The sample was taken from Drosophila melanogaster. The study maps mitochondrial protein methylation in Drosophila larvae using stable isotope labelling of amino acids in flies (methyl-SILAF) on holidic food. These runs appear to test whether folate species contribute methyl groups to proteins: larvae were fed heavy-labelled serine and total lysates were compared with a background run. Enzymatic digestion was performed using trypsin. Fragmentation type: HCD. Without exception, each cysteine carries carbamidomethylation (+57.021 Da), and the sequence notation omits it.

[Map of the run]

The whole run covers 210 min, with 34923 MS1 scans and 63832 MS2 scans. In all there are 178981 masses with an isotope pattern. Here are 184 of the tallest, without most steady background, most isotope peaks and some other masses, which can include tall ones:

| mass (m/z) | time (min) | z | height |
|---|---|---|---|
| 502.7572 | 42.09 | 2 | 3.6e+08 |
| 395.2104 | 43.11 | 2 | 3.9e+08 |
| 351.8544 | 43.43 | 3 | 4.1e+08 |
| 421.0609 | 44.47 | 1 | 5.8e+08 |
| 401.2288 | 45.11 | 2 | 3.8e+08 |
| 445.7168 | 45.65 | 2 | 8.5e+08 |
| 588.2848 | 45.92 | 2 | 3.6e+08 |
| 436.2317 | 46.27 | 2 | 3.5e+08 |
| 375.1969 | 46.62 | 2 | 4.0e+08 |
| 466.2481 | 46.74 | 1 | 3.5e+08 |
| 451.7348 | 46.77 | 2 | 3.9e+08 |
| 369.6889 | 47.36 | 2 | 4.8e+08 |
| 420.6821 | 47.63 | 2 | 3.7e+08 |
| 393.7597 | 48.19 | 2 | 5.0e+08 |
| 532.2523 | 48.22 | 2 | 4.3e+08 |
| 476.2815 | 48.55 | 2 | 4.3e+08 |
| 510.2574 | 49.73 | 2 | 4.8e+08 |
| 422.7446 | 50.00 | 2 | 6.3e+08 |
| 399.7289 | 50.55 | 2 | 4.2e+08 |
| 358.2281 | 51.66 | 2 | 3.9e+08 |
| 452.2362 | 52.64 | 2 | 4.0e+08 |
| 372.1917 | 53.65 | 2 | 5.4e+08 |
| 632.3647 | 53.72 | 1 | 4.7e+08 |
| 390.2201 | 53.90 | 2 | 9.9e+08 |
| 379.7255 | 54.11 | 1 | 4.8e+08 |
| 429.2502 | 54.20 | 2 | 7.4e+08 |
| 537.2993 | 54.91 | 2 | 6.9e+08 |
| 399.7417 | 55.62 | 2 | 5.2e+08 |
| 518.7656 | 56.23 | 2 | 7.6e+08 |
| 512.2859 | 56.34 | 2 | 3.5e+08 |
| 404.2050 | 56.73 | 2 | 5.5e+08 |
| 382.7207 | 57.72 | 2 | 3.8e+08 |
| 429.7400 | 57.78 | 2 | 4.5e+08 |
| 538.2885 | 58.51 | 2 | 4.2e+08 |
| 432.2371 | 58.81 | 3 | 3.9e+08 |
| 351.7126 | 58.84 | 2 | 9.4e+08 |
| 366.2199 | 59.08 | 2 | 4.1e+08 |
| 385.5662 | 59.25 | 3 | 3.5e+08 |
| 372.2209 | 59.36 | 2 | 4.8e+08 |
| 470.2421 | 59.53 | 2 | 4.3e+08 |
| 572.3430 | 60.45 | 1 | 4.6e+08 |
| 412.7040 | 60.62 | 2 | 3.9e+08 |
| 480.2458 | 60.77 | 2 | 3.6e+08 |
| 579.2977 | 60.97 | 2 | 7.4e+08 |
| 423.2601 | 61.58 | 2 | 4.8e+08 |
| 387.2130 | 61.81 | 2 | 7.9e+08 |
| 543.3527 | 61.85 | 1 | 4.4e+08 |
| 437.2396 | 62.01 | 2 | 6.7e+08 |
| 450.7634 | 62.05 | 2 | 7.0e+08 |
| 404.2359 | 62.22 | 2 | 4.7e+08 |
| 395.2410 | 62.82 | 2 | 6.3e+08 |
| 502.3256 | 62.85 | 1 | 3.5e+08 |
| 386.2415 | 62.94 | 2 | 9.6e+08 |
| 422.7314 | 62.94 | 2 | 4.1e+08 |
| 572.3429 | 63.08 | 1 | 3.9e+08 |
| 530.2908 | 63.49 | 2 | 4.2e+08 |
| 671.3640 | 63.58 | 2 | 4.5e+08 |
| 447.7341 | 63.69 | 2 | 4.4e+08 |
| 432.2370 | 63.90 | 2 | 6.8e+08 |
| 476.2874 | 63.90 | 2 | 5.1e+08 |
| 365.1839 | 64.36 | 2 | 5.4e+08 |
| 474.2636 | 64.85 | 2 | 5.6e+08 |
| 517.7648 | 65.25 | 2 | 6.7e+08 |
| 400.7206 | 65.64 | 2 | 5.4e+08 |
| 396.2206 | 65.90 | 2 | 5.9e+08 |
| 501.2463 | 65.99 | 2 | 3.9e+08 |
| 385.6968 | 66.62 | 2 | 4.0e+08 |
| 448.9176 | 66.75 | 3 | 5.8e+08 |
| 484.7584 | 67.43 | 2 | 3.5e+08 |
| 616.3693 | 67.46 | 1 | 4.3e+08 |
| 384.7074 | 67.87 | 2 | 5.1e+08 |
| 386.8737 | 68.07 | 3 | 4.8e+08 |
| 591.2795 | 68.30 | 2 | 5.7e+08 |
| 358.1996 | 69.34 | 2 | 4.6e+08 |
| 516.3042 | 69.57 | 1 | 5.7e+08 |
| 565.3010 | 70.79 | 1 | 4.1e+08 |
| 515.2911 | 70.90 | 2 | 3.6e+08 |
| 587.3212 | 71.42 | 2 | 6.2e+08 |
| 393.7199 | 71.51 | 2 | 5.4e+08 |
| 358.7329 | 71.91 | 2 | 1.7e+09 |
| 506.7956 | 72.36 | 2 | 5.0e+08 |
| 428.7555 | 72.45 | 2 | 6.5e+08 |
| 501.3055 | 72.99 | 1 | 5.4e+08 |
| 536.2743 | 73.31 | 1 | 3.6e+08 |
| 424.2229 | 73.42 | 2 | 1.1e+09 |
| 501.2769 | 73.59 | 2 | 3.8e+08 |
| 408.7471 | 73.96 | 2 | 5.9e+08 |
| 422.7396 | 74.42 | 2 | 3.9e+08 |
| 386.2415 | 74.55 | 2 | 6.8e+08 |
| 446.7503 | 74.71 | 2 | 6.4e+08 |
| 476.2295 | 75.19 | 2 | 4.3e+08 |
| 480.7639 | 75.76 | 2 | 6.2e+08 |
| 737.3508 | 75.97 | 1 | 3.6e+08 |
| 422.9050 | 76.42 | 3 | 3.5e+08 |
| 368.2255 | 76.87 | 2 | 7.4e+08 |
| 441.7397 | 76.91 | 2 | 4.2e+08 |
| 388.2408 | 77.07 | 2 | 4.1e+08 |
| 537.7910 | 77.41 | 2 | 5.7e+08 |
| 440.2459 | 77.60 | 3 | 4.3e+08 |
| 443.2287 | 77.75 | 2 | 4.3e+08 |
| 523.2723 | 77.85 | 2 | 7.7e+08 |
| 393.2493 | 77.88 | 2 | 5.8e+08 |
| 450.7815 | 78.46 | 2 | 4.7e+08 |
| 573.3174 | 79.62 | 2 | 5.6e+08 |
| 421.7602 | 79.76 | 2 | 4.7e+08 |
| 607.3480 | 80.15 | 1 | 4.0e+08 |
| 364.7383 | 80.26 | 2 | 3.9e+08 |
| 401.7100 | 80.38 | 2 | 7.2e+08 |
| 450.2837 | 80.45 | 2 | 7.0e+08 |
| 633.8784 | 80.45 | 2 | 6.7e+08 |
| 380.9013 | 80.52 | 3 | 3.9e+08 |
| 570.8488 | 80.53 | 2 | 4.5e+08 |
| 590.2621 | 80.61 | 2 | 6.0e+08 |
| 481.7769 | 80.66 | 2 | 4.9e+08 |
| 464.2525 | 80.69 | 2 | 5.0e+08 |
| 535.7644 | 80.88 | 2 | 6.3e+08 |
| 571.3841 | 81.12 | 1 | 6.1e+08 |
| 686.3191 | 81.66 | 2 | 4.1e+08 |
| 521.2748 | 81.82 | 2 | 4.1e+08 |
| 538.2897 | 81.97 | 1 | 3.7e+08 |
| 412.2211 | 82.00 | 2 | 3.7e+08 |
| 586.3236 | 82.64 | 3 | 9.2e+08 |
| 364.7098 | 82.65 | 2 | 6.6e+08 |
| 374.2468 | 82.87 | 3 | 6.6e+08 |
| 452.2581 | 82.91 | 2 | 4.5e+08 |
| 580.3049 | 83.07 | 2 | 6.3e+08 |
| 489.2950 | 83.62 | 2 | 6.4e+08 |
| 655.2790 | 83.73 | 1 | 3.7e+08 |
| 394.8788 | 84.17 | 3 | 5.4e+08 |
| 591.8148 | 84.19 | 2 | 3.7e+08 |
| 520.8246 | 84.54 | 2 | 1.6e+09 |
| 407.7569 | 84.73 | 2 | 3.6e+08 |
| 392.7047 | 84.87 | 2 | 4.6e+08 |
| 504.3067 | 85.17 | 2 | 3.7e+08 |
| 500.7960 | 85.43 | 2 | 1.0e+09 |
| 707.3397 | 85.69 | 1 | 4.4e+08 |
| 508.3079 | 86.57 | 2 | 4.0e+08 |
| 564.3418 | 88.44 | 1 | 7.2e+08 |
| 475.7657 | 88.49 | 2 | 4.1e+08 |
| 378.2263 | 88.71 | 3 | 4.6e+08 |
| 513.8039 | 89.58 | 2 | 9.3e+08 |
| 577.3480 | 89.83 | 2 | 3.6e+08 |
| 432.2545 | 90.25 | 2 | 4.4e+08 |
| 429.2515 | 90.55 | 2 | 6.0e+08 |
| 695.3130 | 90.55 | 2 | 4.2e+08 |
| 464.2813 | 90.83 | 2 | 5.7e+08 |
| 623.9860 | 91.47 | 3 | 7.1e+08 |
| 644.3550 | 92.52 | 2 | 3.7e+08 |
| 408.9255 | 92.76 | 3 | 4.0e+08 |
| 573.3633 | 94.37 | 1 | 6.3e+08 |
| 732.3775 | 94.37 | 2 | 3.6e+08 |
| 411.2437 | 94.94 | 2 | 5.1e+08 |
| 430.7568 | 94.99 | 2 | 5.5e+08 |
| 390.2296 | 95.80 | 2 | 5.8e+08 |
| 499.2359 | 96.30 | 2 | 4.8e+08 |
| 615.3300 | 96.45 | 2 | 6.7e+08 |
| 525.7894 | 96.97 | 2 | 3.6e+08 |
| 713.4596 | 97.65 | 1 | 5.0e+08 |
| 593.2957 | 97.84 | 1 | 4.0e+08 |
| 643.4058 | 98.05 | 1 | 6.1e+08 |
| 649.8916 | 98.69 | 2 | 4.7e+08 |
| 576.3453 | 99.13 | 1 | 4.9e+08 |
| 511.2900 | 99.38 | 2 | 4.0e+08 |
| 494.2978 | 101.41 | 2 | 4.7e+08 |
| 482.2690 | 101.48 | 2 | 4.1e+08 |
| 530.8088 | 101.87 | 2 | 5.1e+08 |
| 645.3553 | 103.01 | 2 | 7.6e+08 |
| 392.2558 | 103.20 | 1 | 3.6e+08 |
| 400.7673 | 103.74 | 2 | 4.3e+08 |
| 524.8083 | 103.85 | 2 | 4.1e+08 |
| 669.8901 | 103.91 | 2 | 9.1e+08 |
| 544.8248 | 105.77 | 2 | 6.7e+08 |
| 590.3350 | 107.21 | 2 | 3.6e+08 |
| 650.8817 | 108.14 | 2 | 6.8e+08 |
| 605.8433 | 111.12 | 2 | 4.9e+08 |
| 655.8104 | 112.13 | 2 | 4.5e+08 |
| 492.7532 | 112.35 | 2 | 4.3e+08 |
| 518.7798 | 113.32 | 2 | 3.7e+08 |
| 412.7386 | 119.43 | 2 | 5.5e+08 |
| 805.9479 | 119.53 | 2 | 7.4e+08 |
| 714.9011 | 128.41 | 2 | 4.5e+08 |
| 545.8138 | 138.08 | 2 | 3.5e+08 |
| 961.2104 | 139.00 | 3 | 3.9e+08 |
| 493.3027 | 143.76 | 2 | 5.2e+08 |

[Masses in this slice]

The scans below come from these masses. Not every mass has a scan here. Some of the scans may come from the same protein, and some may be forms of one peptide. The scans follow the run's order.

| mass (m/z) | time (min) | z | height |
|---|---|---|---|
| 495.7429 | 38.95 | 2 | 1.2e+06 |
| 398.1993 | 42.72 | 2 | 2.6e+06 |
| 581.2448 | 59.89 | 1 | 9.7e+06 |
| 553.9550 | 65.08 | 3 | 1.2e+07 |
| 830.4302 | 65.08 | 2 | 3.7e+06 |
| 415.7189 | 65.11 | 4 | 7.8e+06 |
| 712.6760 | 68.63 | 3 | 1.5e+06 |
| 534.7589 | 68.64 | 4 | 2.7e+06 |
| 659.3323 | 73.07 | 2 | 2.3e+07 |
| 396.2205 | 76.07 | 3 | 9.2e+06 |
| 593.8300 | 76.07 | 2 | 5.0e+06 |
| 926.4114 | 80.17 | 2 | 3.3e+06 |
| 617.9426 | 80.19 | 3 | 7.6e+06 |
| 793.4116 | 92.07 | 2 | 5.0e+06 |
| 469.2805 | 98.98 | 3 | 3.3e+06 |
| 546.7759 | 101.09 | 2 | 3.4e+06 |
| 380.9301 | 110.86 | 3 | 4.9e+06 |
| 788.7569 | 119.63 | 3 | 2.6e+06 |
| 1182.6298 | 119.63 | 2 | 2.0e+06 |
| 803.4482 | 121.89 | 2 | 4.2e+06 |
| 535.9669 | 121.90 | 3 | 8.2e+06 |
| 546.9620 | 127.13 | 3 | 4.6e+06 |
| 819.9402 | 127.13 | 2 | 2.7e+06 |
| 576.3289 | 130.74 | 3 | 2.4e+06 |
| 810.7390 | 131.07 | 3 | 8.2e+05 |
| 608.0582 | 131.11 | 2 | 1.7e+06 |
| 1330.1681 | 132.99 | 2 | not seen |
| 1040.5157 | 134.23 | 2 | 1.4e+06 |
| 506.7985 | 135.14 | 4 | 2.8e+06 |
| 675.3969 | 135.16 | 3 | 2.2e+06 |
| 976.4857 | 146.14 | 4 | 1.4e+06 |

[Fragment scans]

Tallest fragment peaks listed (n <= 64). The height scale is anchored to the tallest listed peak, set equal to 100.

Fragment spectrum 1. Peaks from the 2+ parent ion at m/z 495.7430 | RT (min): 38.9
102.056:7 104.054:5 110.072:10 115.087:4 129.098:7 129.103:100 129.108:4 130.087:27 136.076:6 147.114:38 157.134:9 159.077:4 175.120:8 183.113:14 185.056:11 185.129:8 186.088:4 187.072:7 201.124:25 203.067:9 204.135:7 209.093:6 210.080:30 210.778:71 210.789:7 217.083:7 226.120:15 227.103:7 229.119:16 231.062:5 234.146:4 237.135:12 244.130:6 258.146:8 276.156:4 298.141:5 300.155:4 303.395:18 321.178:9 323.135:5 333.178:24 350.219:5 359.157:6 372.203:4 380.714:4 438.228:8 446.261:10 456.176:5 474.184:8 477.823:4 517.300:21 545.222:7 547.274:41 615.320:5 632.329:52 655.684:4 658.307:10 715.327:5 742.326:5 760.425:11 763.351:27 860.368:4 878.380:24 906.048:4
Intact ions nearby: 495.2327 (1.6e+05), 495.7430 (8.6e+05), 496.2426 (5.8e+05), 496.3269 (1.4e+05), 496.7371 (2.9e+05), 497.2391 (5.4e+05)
Match: DDKDAIGEK
Probability correct: 0.99
Protein: Lon protease homolog, mitochondrial (Lon, Q7KUT2)
Fragment ions: 147.114 = y1, 276.156 = y2, 333.178 = y3, 446.261 = y4, 517.300 = y5, 632.329 = y6, 760.425 = y7, 380.714 = y7++, 438.228 = y8++, 231.062 = b2, 359.157 = b3, 474.184 = b4, 545.222 = b5, 658.307 = b6, 715.327 = b7, 129.103 = y1-H2O, 130.087 = y1-NH3, 258.146 = y2-H2O, 372.203 = y7-NH3++, 456.176 = b4-H2O, 203.067 = a2, 300.155 = int. DAI, 102.056 = immonium E

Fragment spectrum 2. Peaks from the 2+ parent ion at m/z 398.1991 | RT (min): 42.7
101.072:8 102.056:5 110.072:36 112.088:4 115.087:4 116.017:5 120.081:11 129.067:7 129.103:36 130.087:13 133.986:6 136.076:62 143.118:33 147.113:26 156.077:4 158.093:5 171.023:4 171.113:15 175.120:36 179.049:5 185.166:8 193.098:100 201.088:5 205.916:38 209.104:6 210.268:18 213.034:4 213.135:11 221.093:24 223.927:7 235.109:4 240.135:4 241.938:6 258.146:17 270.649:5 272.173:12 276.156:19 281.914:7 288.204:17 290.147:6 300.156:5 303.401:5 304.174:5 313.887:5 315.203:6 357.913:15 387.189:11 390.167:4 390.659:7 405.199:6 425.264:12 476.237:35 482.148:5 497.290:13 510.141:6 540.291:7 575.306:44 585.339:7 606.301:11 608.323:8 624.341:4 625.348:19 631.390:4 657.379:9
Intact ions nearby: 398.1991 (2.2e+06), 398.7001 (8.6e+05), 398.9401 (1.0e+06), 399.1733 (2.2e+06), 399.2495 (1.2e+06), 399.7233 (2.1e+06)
Match: GYVAEEK
Probability correct: 0.99
Protein: Lon protease homolog, mitochondrial (Lon, Q7KUT2)
Fragment ions: 147.113 = y1, 276.156 = y2, 405.199 = y3, 476.237 = y4, 575.306 = y5, 221.093 = b2, 129.103 = y1-H2O, 130.087 = y1-NH3, 258.146 = y2-H2O, 387.189 = y3-H2O, 193.098 = a2, 300.156 = int. VAE, 102.056 = immonium E, 136.076 = immonium Y

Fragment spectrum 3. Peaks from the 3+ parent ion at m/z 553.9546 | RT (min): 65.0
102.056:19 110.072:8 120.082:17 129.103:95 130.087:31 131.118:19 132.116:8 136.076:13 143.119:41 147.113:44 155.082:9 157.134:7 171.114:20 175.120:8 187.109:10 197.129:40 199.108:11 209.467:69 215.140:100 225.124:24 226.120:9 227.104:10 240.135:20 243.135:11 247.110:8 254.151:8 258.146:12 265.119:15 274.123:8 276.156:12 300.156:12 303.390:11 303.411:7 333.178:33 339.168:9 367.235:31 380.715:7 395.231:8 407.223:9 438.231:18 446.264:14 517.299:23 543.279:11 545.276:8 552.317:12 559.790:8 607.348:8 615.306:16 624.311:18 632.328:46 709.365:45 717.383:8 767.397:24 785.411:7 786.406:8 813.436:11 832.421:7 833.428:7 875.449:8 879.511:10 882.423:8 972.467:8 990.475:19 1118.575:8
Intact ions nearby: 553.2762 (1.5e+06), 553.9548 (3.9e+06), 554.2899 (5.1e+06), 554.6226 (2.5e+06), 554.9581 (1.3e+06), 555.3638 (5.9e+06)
Relative to scan 1, the neutral mass is about 669.37 Da heavier. Recurring here: that scan's y1, y2, y3, y4, y5, y6, y7++ and y8++.
Match: ELGIEKDDKDAIGEK
Probability correct: 0.99
Protein: Lon protease homolog, mitochondrial (Lon, Q7KUT2)
Fragment ions: 147.113 = y1, 276.156 = y2, 333.178 = y3, 446.264 = y4, 517.299 = y5, 632.328 = y6, 380.715 = y7++, 875.449 = y8, 438.231 = y8++, 990.475 = y9, 1118.575 = y10, 559.790 = y10++, 624.311 = y11++, 709.365 = y13++, 243.135 = b2, 300.156 = b3, 785.411 = b7, 129.103 = y1-H2O, 130.087 = y1-NH3, 258.146 = y2-H2O, 615.306 = y6-NH3, 972.467 = y9-H2O, 225.124 = b2-H2O, 395.231 = b4-H2O, 767.397 = b7-H2O, 882.423 = b8-H2O, 102.056 = a1, 215.140 = a2, 143.119 = int. LG-CO, 171.114 = int. LG

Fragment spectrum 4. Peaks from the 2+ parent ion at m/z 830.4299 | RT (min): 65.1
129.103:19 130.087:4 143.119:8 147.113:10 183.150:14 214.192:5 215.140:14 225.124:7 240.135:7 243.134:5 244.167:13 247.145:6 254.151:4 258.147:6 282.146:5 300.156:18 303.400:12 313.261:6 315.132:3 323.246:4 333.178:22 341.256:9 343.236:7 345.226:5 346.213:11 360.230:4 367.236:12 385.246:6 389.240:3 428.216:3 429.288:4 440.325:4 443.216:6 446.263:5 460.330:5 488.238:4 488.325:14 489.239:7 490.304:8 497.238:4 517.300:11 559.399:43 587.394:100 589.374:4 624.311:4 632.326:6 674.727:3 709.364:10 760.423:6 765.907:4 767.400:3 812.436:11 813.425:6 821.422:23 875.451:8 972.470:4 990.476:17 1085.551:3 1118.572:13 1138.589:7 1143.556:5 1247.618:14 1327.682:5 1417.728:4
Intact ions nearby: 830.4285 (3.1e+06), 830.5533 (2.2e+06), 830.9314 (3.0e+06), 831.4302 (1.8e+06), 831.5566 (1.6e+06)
The same neutral mass as scan 3, at another charge and at about the same time. Recurring here: that scan's y4, y5, y6, y8, y9, y10, y11++ and y13++.
Match: ELGIEKDDKDAIGEK
Probability correct: 0.99
Protein: Lon protease homolog, mitochondrial (Lon, Q7KUT2)
Fragment ions: 147.113 = y1, 333.178 = y3, 446.263 = y4, 517.300 = y5, 632.326 = y6, 760.423 = y7, 875.451 = y8, 990.476 = y9, 1118.572 = y10, 1247.618 = y11, 624.311 = y11++, 1417.728 = y13, 709.364 = y13++, 765.907 = y14++, 243.134 = b2, 300.156 = b3, 1143.556 = b10, 1327.682 = b12, 129.103 = y1-H2O, 130.087 = y1-NH3, 258.147 = y2-H2O, 972.470 = y9-H2O, 225.124 = b2-H2O, 282.146 = b3-H2O, 767.400 = b7-H2O, 215.140 = a2, 821.422 = p-H2O++

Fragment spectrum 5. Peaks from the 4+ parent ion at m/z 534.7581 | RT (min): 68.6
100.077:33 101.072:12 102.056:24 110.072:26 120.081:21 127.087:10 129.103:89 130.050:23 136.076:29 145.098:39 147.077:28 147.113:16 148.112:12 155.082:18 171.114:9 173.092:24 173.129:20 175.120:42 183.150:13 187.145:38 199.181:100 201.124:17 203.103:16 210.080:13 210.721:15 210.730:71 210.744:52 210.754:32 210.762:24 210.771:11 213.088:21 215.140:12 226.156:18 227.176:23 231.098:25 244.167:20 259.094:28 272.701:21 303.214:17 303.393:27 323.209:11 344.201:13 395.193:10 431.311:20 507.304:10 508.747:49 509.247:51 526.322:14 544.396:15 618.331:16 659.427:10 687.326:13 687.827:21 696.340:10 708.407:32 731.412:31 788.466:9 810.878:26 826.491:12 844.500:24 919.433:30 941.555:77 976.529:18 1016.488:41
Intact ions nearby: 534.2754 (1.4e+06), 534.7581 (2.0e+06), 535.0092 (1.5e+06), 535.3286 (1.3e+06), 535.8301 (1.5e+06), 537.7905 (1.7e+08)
Match: ATETLNDDHYGMEDIKKR
Probability correct: 0.99
Protein: Lon protease homolog, mitochondrial (Lon, Q7KUT2)
Fragment ions: 175.120 = y1, 303.214 = y2, 431.311 = y3, 544.396 = y4, 272.701 = y4++, 659.427 = y5, 788.466 = y6, 976.529 = y8, 696.340 = y11++, 810.878 = y13++, 173.092 = b2, 687.827 = y11-NH3++, 155.082 = b2-H2O, 145.098 = a2, 102.056 = immonium E, 110.072 = immonium H, 136.076 = immonium Y
Probably co-isolated: KPLILCTPK [z=2] - 147.113 = y1, 226.156 = b2, 244.167 = y2, 618.331 = y5, 731.412 = y6, 826.491 = b7, 844.500 = y7, 941.555 = y8

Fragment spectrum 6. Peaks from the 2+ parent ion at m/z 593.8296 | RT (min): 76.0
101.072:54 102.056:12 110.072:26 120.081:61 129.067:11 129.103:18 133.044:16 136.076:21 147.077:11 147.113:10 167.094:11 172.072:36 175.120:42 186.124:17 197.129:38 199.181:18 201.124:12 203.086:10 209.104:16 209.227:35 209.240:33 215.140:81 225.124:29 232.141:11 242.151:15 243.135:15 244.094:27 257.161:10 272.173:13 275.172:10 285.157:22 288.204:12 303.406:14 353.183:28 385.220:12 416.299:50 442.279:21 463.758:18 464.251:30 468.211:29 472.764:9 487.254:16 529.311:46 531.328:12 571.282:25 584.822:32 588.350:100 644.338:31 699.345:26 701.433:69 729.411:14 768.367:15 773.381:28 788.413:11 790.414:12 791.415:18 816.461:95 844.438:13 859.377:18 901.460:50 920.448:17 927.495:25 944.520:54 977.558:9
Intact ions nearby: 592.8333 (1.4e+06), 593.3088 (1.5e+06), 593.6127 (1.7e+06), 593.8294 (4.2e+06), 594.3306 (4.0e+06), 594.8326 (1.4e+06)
Match: ELQDLGDKLR
Probability correct: 0.99
Protein: Lon protease homolog, mitochondrial (Lon, Q7KUT2)
Fragment ions: 175.120 = y1, 288.204 = y2, 416.299 = y3, 531.328 = y4, 588.350 = y5, 701.433 = y6, 816.461 = y7, 944.520 = y8, 472.764 = y8++, 529.311 = y9++, 243.135 = b2, 927.495 = y8-NH3, 463.758 = y8-H2O++, 464.251 = y8-NH3++, 225.124 = b2-H2O, 353.183 = b3-H2O, 468.211 = b4-H2O, 102.056 = a1, 215.140 = a2, 584.822 = p-H2O++, 242.151 = int. LQ, 244.094 = int. QD, 101.072 = immonium Q

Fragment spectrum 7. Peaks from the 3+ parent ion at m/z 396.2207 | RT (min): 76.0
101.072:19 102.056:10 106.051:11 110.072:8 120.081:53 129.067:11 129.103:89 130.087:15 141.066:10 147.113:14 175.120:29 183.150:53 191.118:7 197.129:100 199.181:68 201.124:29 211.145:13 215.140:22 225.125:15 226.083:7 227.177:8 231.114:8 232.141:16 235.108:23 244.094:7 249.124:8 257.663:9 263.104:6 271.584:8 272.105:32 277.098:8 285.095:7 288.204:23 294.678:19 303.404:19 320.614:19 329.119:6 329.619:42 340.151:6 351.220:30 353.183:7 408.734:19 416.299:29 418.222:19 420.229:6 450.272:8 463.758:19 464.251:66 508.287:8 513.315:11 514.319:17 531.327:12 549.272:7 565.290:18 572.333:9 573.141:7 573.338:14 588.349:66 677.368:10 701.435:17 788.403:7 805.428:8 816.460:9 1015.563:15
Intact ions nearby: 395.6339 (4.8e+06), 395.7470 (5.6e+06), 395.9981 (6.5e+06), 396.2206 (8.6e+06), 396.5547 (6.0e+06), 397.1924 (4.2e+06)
Same neutral mass as scan 6, at another charge and at about the same time. The peaks in common include that scan's y1, y2, y3, y4, y5, y6 and y7.
Match: ELQDLGDKLR
Probability correct: 0.99
Protein: Lon protease homolog, mitochondrial (Lon, Q7KUT2)
Fragment ions: 175.120 = y1, 288.204 = y2, 416.299 = y3, 531.327 = y4, 588.349 = y5, 294.678 = y5++, 701.435 = y6, 351.220 = y6++, 816.460 = y7, 408.734 = y7++, 513.315 = y4-H2O, 463.758 = y8-H2O++, 464.251 = y8-NH3++, 225.125 = b2-H2O, 353.183 = b3-H2O, 102.056 = a1, 215.140 = a2, 101.072 = immonium Q

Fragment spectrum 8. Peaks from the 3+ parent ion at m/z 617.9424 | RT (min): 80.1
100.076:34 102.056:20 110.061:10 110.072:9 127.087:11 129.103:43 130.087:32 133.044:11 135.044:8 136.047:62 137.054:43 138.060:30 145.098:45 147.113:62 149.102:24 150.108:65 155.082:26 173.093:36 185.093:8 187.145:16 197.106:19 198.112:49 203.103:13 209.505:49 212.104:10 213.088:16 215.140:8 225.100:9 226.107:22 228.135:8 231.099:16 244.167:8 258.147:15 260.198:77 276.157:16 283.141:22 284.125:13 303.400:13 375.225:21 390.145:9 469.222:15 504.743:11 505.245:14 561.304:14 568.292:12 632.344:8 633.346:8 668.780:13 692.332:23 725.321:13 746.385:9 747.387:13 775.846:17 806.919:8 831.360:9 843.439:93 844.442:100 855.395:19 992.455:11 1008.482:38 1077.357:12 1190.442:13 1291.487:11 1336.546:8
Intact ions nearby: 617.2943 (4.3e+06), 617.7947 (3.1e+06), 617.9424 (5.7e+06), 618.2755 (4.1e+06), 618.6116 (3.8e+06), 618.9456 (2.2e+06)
Against scan 5, this peptide measures about 284.20 Da lighter. Recurring here: that scan's b2. Shifted by that mass, divided by the ion's charge: scan 5's y3 to 147.113 (y1 here), y4 to 260.198 (y2 here), y5 to 375.225 (y3 here), y8 to 692.332 (y6 here), y13++ to 668.780 (y11++ here).
Match: ATETLNDDHYGMEDIK
Probability correct: 0.99
Protein: Lon protease homolog, mitochondrial (Lon, Q7KUT2)
Fragment ions: 147.113 = y1, 260.198 = y2, 375.225 = y3, 692.332 = y6, 855.395 = y7, 992.455 = y8, 1336.546 = y11, 668.780 = y11++, 725.321 = y12++, 775.846 = y13++, 173.093 = b2, 129.103 = y1-H2O, 130.087 = y1-NH3, 831.360 = y14-H2O++, 155.082 = b2-H2O, 284.125 = b3-H2O, 145.098 = a2, 102.056 = immonium E, 110.072 = immonium H

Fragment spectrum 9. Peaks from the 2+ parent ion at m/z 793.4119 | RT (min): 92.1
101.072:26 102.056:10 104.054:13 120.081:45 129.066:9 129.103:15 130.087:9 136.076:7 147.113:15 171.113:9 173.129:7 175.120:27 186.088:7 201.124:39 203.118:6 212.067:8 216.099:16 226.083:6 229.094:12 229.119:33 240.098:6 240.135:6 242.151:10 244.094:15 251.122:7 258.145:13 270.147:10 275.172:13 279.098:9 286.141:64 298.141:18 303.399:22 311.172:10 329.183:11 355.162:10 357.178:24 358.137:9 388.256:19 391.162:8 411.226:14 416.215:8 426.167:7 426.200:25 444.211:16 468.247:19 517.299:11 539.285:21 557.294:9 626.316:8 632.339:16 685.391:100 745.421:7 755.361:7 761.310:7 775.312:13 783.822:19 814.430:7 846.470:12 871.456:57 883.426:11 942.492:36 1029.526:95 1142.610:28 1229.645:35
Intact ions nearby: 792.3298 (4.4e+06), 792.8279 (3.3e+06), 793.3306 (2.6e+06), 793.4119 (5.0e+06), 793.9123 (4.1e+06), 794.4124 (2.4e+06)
Match: DLGASLSAGEPAELQK
Probability correct: 0.99
Protein: Lon protease homolog, mitochondrial (Lon, Q7KUT2)
Fragment ions: 147.113 = y1, 275.172 = y2, 388.256 = y3, 517.299 = y4, 685.391 = y6, 814.430 = y7, 871.456 = y8, 942.492 = y9, 1029.526 = y10, 1142.610 = y11, 1229.645 = y12, 229.119 = b2, 286.141 = b3, 357.178 = b4, 444.211 = b5, 557.294 = b6, 129.103 = y1-H2O, 130.087 = y1-NH3, 426.200 = b5-H2O, 539.285 = b6-H2O, 626.316 = b7-H2O, 883.426 = b10-H2O, 201.124 = a2, 258.145 = a3, 329.183 = a4, 416.215 = a5, 129.066 = int. GA, 171.113 = int. LG, 216.099 = int. GAS, 242.151 = int. LQ, 298.141 = int. EPA, 355.162 = int. AGEP, 411.226 = int. PAEL, 101.072 = immonium Q, 102.056 = immonium E

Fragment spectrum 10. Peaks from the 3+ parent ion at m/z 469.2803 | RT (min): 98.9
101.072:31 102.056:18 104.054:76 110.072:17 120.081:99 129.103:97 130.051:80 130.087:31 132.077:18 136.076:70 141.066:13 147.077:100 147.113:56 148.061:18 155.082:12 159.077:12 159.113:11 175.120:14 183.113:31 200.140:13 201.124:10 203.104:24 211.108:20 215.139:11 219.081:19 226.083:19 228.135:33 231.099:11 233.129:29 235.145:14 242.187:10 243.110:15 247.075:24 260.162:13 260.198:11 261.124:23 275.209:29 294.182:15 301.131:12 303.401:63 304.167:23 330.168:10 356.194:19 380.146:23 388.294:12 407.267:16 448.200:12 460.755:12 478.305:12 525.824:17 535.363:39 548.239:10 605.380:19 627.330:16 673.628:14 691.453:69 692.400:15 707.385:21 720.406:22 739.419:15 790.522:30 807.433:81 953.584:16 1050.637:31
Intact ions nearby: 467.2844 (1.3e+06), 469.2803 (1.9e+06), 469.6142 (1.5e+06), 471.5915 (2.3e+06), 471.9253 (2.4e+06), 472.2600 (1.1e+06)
Match: LNQPYVGVFLKK
Probability correct: 0.99
Protein: Lon protease homolog, mitochondrial (Lon, Q7KUT2)
Fragment ions: 147.113 = y1, 275.209 = y2, 388.294 = y3, 535.363 = y4, 691.453 = y6, 790.522 = y7, 953.584 = y8, 1050.637 = y9, 525.824 = y9++, 228.135 = b2, 356.194 = b3, 129.103 = y1-H2O, 130.087 = y1-NH3, 211.108 = b2-NH3, 200.140 = a2, 304.167 = int. GVF, 101.072 = immonium Q, 120.081 = immonium F, 136.076 = immonium Y

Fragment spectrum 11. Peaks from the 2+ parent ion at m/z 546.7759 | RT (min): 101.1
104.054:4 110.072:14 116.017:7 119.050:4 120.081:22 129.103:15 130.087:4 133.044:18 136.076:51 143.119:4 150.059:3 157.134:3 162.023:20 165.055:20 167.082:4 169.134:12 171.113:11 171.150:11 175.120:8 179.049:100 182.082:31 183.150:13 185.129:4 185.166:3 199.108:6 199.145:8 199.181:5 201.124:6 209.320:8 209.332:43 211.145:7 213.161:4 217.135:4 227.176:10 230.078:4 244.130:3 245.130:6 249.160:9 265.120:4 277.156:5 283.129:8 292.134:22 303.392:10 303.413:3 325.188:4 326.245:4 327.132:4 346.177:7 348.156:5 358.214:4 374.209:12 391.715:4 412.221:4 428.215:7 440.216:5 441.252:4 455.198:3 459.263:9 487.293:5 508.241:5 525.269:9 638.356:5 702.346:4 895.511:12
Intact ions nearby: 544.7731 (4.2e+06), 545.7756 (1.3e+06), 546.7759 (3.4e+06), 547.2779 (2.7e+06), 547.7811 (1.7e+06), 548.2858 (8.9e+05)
Match: VVDNPIYLC
Probability correct: 0.99
Protein: Lon protease homolog, mitochondrial (Lon, Q7KUT2)
Fragment ions: 179.049 = y1, 292.134 = y2, 455.198 = y3, 199.145 = b2, 428.215 = b4, 525.269 = b5, 638.356 = b6, 508.241 = b5-NH3, 171.150 = a2, 325.188 = int. NPI, 327.132 = int. DNP, 374.209 = int. PIY, 440.216 = int. DNPI, 487.293 = int. PIYL, 133.044 = immonium C(cam), 136.076 = immonium Y

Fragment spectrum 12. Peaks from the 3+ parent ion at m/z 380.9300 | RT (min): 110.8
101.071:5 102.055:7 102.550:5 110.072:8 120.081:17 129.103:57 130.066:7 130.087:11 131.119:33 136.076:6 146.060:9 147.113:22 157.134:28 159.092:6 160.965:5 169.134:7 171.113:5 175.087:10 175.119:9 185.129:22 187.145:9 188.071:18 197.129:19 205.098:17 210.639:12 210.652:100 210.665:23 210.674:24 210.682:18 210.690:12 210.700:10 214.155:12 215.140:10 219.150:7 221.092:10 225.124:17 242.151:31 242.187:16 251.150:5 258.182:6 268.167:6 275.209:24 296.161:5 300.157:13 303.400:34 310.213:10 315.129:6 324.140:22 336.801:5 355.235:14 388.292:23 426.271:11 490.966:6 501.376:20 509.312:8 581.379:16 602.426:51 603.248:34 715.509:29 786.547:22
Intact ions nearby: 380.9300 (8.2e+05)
Match: LQLALTLLKK
Probability correct: 0.99
Protein: Lon protease homolog, mitochondrial (Lon, Q7KUT2)
Fragment ions: 147.113 = y1, 275.209 = y2, 388.292 = y3, 501.376 = y4, 602.426 = y5, 715.509 = y6, 786.547 = y7, 242.151 = b2, 355.235 = b3, 426.271 = b4, 129.103 = y1-H2O, 130.087 = y1-NH3, 258.182 = y2-NH3, 225.124 = b2-NH3, 214.155 = a2, 101.071 = immonium Q

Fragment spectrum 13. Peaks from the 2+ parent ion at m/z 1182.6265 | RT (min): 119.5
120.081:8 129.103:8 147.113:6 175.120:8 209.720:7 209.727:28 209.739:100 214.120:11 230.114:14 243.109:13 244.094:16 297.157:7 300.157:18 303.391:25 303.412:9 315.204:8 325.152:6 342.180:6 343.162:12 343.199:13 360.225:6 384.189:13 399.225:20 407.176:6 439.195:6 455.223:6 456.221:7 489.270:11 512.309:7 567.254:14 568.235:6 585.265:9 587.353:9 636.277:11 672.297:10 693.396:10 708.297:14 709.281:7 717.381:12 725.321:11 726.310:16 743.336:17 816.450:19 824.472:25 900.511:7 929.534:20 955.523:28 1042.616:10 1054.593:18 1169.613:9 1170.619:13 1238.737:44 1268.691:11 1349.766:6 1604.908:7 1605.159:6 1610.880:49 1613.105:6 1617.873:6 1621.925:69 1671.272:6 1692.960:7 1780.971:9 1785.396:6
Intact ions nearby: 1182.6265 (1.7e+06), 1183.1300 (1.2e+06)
Match: ENVNQSAPSAQPVLIVEVENVK
Probability correct: 0.99
Protein: Lon protease homolog, mitochondrial (Lon, Q7KUT2)
Fragment ions: 147.113 = y1, 360.225 = y3, 489.270 = y4, 717.381 = y6, 816.450 = y7, 929.534 = y8, 1042.616 = y9, 1238.737 = y11, 1621.925 = y15, 1692.960 = y16, 244.094 = b2, 343.162 = b3, 585.265 = b5, 672.297 = b6, 743.336 = b7, 129.103 = y1-H2O, 343.199 = y3-NH3, 1349.766 = y12-NH3, 1604.908 = y15-NH3, 325.152 = b3-H2O, 439.195 = b4-H2O, 567.254 = b5-H2O, 568.235 = b5-NH3, 725.321 = b7-H2O, 726.310 = b7-NH3, 297.157 = int. AQP, 342.180 = int. VNQ, 384.189 = int. QSAP, 456.221 = int. NVNQ

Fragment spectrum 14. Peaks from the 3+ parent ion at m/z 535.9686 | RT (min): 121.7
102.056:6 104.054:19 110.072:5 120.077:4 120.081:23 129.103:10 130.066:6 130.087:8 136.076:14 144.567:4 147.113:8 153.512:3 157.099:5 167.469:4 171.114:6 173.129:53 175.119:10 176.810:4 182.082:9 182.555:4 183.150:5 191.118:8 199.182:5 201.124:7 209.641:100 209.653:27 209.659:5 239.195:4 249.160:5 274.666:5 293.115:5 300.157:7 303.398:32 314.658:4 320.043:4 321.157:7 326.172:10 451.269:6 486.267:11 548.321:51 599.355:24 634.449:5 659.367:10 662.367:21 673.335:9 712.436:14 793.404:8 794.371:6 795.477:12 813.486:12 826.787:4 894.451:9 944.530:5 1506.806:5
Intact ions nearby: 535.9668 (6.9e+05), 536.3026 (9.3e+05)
Match: TLRDIITMNPLYR
Probability correct: 0.99
Protein: Lon protease homolog, mitochondrial (Lon, Q7KUT2)
Fragment ions: 175.119 = y1, 451.269 = y3, 548.321 = y4, 274.666 = y4++, 662.367 = y5, 793.404 = y6, 894.451 = y7, 486.267 = b4, 599.355 = b5, 712.436 = b6, 813.486 = b7, 944.530 = b8, 321.157 = y2-NH3, 795.477 = b7-H2O, 104.054 = immonium M, 136.076 = immonium Y

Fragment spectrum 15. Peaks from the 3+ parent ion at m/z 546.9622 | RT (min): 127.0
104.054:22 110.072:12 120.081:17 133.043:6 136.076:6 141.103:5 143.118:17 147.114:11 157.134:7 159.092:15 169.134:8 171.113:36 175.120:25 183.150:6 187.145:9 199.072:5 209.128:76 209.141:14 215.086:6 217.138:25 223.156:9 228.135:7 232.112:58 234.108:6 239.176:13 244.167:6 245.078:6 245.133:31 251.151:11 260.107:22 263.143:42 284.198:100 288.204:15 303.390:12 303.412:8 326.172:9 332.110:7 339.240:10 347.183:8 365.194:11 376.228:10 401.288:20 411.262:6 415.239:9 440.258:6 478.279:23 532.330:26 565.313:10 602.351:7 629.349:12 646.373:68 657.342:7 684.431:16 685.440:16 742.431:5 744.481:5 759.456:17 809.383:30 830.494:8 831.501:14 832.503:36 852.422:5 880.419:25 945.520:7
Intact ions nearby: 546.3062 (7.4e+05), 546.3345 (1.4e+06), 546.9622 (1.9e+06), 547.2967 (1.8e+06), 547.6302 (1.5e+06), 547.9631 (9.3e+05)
Match: HINISEDALNMLIR
Probability correct: 0.99
Protein: Lon protease homolog, mitochondrial (Lon, Q7KUT2)
Fragment ions: 175.120 = y1, 288.204 = y2, 401.288 = y3, 532.330 = y4, 646.373 = y5, 759.456 = y6, 830.494 = y7, 945.520 = y8, 251.151 = b2, 365.194 = b3, 478.279 = b4, 565.313 = b5, 809.383 = b7, 880.419 = b8, 629.349 = y5-NH3, 742.431 = y6-NH3, 347.183 = b3-H2O, 223.156 = a2, 852.422 = a8, 332.110 = int. SED, 104.054 = immonium M, 110.072 = immonium H

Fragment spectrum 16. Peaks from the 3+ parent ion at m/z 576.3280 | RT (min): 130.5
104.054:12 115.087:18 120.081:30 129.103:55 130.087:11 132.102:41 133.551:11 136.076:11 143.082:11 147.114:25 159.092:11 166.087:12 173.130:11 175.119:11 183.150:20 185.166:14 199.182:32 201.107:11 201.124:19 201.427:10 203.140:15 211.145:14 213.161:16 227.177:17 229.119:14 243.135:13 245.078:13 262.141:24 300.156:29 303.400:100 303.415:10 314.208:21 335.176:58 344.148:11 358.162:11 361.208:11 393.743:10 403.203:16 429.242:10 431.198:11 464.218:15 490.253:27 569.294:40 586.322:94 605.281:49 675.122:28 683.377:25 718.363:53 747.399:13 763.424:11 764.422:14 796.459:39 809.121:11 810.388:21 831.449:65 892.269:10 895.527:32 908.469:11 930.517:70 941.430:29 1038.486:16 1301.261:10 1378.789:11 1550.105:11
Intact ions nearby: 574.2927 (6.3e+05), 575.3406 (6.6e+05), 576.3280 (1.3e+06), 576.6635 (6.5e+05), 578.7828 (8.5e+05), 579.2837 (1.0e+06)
Match: TKIENPLVLIDEVDK at M+1
Probability correct: 0.99
Protein: Lon protease homolog, mitochondrial (Lon, Q7KUT2)
Fragment ions: 147.114 = y1, 262.141 = y2, 361.208 = y3, 490.253 = y4, 605.281 = y5, 718.363 = y6, 831.449 = y7, 930.517 = y8, 586.322 = b5, 683.377 = b6, 796.459 = b7, 895.527 = b8, 129.103 = y1-H2O, 130.087 = y1-NH3, 569.294 = b5-NH3, 344.148 = int. DEV, 358.162 = int. IDE

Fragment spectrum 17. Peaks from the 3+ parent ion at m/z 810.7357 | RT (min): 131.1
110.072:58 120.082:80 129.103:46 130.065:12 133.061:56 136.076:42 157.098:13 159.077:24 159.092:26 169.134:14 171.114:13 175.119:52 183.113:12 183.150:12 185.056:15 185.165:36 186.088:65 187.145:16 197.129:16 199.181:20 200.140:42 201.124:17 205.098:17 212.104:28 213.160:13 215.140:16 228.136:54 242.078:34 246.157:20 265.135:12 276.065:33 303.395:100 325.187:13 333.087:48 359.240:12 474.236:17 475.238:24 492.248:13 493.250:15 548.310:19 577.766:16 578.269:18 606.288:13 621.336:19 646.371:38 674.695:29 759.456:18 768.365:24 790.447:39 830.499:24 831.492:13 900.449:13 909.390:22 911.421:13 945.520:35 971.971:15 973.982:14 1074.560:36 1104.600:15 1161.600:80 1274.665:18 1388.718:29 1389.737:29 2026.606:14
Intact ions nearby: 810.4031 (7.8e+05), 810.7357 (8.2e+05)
Match: DCGLTDKHIN(+0.98)ISEDALNMLIR at M+1
Probability correct: 0.55
Could also be: DCGLTDKHINISEDALNMLIR at M+2 (0.35)
Protein: Lon protease homolog, mitochondrial (Lon, Q7KUT2)
Fragment ions for the first candidate: 175.119 = y1, 646.371 = y5, 759.456 = y6, 830.499 = y7, 945.520 = y8, 1074.560 = y9, 1161.600 = y10, 276.065 = b2, 333.087 = b3, 909.390 = b8-H2O, 110.072 = immonium H

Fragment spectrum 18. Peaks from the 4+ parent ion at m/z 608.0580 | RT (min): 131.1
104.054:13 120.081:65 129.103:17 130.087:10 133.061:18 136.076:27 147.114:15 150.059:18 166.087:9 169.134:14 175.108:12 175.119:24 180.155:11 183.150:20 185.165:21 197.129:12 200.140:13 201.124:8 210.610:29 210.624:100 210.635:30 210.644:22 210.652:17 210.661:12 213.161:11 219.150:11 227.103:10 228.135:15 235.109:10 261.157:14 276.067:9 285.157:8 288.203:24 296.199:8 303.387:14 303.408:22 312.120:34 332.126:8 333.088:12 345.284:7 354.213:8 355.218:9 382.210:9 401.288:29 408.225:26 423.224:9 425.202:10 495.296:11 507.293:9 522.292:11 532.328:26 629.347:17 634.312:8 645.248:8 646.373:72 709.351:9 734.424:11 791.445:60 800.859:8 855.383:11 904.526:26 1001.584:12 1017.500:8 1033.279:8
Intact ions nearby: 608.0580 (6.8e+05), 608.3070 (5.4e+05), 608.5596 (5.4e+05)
Match: DCGLTDKHINISEDALNMLIR at M+1
Probability correct: 0.90
Protein: Lon protease homolog, mitochondrial (Lon, Q7KUT2)
Fragment ions: 175.119 = y1, 288.203 = y2, 401.288 = y3, 532.328 = y4, 646.373 = y5, 276.067 = b2, 333.088 = b3, 634.312 = b11++, 629.347 = y5-NH3, 104.054 = immonium M

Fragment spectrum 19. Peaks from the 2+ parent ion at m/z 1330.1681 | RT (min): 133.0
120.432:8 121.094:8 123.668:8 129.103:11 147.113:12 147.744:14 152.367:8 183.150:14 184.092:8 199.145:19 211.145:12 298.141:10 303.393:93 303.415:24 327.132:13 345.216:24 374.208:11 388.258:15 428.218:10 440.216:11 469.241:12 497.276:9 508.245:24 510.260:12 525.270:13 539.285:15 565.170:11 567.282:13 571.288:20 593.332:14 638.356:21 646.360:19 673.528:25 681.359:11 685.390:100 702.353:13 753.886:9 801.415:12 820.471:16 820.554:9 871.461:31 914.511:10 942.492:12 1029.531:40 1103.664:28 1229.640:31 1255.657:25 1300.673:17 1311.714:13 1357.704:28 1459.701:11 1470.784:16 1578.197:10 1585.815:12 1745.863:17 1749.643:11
Compared with scan 9, the neutral mass is about 1073.51 Da heavier. Shared peaks include that scan's y1, y3, y6, y8, y9, y10 and y12.
Match: VVDNPIYLCDLGASLSAGEPAELQK
Probability correct: 0.99
Protein: Lon protease homolog, mitochondrial (Lon, Q7KUT2)
Fragment ions: 147.113 = y1, 388.258 = y3, 685.390 = y6, 871.461 = y8, 942.492 = y9, 1029.531 = y10, 1229.640 = y12, 1300.673 = y13, 1357.704 = y14, 1470.784 = y15, 1585.815 = y16, 1745.863 = y17, 199.145 = b2, 428.218 = b4, 525.270 = b5, 638.356 = b6, 801.415 = b7, 914.511 = b8, 129.103 = y1-H2O, 508.245 = b5-NH3, 497.276 = a5, 183.150 = int. PI-CO, 211.145 = int. PI, 298.141 = int. EPA, 327.132 = int. DNP, 374.208 = int. PIY, 440.216 = int. DNPI, 539.285 = int. PAELQ

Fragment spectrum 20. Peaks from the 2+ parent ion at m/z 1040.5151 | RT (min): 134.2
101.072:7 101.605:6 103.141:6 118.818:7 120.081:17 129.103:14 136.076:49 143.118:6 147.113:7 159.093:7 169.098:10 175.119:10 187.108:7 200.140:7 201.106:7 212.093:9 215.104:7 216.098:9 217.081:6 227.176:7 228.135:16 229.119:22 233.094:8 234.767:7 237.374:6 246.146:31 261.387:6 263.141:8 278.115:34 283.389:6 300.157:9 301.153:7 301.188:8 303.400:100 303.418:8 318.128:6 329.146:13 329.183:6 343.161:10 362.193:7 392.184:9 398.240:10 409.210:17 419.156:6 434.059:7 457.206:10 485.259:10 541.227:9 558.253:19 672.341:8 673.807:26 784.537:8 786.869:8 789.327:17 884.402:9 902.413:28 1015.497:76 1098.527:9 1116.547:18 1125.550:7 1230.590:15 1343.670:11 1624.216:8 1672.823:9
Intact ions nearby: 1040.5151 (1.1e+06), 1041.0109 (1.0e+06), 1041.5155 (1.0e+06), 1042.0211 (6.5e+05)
Match: KTDGEEELITNLNDVYNL
Probability correct: 0.99
Protein: Lon protease homolog, mitochondrial (Lon, Q7KUT2)
Fragment ions: 246.146 = y2, 409.210 = y3, 789.327 = b7, 902.413 = b8, 1015.497 = b9, 1116.547 = b10, 1230.590 = b11, 1343.670 = b12, 672.341 = b12++, 786.869 = b14++, 228.135 = y2-H2O, 229.119 = y2-NH3, 392.184 = y3-NH3, 884.402 = b8-H2O, 1098.527 = b10-H2O, 329.146 = int. NDV, 329.183 = int. ITN, 343.161 = int. LND, 457.206 = int. NLND, 485.259 = int. EELI, 136.076 = immonium Y

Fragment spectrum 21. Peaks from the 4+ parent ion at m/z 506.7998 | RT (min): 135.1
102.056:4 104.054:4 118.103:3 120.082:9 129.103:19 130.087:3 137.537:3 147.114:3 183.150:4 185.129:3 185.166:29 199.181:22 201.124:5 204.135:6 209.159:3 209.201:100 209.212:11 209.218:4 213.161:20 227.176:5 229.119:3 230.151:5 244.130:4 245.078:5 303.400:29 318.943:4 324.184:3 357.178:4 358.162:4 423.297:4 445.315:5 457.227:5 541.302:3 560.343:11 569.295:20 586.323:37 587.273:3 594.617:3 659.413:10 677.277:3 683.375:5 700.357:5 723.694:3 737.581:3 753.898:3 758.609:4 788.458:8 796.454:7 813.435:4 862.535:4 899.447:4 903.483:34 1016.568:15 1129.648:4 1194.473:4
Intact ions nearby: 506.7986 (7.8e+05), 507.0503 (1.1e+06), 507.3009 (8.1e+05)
Match: TKIENPLVLIDEVDKIGK
Probability correct: 0.99
Protein: Lon protease homolog, mitochondrial (Lon, Q7KUT2)
Fragment ions: 147.114 = y1, 204.135 = y2, 445.315 = y4, 560.343 = y5, 659.413 = y6, 788.458 = y7, 903.483 = y8, 1016.568 = y9, 1129.648 = y10, 230.151 = b2, 586.323 = b5, 683.375 = b6, 796.454 = b7, 129.103 = y1-H2O, 130.087 = y1-NH3, 569.295 = b5-NH3, 357.178 = int. IEN, 358.162 = int. IDE, 423.297 = int. PLVL, 102.056 = immonium E

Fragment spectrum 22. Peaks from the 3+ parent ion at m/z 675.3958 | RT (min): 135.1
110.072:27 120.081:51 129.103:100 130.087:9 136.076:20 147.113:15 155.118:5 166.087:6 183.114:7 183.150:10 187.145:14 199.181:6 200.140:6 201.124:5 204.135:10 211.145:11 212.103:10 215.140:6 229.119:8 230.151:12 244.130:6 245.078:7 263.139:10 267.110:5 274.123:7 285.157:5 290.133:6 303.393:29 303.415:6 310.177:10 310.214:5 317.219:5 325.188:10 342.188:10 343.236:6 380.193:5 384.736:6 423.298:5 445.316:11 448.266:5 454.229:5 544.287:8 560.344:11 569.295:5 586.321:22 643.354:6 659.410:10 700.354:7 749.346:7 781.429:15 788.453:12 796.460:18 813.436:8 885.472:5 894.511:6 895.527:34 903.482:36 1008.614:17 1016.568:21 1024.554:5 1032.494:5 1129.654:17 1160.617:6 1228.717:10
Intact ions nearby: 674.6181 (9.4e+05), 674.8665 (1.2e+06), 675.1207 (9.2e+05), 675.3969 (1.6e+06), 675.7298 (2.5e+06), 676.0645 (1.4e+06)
The same neutral mass as scan 21, at another charge and at about the same time. The peaks in common include that scan's y2, y4, y5, y6, y7, y8, y9 and y10.
Match: TKIENPLVLIDEVDKIGK
Probability correct: 0.99
Protein: Lon protease homolog, mitochondrial (Lon, Q7KUT2)
Fragment ions: 147.113 = y1, 204.135 = y2, 317.219 = y3, 445.316 = y4, 560.344 = y5, 659.410 = y6, 788.453 = y7, 903.482 = y8, 1016.568 = y9, 1129.654 = y10, 1228.717 = y11, 230.151 = b2, 343.236 = b3, 586.321 = b5, 342.188 = b6++, 796.460 = b7, 895.527 = b8, 448.266 = b8++, 1008.614 = b9, 129.103 = y1-H2O, 130.087 = y1-NH3, 885.472 = y8-H2O, 569.295 = b5-NH3, 781.429 = b14-H2O++, 310.214 = int. PLV, 325.188 = int. NPL, 423.298 = int. PLVL, 454.229 = int. IENP

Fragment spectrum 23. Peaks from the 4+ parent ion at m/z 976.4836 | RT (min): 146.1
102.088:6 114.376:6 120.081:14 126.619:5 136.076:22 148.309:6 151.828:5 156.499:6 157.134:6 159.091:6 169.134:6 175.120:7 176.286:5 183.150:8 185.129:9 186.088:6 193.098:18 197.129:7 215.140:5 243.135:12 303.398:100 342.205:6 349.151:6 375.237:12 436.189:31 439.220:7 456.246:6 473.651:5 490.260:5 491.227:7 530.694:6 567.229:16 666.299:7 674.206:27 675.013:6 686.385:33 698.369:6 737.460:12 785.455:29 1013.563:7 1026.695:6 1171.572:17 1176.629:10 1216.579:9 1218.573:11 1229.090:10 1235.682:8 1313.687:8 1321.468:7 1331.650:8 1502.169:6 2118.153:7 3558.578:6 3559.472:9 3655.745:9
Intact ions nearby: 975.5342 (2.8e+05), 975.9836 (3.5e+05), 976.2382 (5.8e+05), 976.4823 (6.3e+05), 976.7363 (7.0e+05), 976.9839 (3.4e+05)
Match: GYQGDPSSALLELLDPEQNANFLDHYLDVPVDLSR at M+2
Probability correct: 0.90
Protein: Lon protease homolog, mitochondrial (Lon, Q7KUT2)
Fragment ions: 175.120 = y1, 375.237 = y3, 490.260 = y4, 686.385 = y6, 785.455 = y7, 1013.563 = y9, 1176.629 = y10, 1313.687 = y11, 1171.572 = y20++, 1229.090 = y21++, 349.151 = b3, 1218.573 = b12, 1331.650 = b13, 193.098 = a2, 342.205 = int. LLD, 456.246 = int. PSSAL, 120.081 = immonium F, 136.076 = immonium Y

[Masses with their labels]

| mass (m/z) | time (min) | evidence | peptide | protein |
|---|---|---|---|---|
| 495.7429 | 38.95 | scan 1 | DDKDAIGEK | Lon |
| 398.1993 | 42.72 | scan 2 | GYVAEEK | Lon |
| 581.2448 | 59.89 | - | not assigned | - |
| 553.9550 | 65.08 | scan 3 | ELGIEKDDKDAIGEK | Lon |
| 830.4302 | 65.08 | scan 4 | ELGIEKDDKDAIGEK | Lon |
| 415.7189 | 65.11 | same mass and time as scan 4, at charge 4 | ELGIEKDDKDAIGEK | Lon |
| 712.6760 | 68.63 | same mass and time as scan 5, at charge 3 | ATETLNDDHYGMEDIKKR | Lon |
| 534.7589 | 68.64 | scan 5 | ATETLNDDHYGMEDIKKR | Lon |
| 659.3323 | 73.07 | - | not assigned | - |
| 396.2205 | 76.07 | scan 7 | ELQDLGDKLR | Lon |
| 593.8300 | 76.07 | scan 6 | ELQDLGDKLR | Lon |
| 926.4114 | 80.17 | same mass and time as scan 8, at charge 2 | ATETLNDDHYGMEDIK | Lon |
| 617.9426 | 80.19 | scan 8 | ATETLNDDHYGMEDIK | Lon |
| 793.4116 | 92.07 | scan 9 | DLGASLSAGEPAELQK | Lon |
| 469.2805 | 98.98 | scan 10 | LNQPYVGVFLKK | Lon |
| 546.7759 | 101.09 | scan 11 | VVDNPIYLC | Lon |
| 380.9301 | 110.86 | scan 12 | LQLALTLLKK | Lon |
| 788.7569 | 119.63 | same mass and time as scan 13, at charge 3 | ENVNQSAPSAQPVLIVEVENVK | Lon |
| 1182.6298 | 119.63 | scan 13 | ENVNQSAPSAQPVLIVEVENVK | Lon |
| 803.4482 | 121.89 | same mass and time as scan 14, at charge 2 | TLRDIITMNPLYR | Lon |
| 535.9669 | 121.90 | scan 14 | TLRDIITMNPLYR | Lon |
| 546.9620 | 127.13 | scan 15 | HINISEDALNMLIR | Lon |
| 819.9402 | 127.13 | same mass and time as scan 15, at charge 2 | HINISEDALNMLIR | Lon |
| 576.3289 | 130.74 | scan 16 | TKIENPLVLIDEVDK at M+1 | Lon |
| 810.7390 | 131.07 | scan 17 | DCGLTDKHIN(+0.98)ISEDALNMLIR at M+1 (uncertain) | Lon |
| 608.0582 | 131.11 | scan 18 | DCGLTDKHINISEDALNMLIR at M+1 | Lon |
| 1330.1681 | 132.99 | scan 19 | VVDNPIYLCDLGASLSAGEPAELQK | Lon |
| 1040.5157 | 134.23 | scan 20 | KTDGEEELITNLNDVYNL | Lon |
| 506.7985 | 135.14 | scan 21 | TKIENPLVLIDEVDKIGK | Lon |
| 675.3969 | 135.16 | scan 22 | TKIENPLVLIDEVDKIGK | Lon |
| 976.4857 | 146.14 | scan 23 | GYQGDPSSALLELLDPEQNANFLDHYLDVPVDLSR at M+2 | Lon |

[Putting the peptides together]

- Scans 1, 2, 3, 4, 5, 6, 7, 8, 9, 10, 11, 12, 13, 14, 15, 16, 17, 18, 19, 20, 21, 22 and 23: 19 peptides of Lon protease homolog, mitochondrial (Lon, Q7KUT2). These scans cover residues 129-157, 165-174, 299-320, 340-352, 365-389, 400-409, 447-461, 524-541, 621-673, 701-707 and 722-742 of its 1024 residues.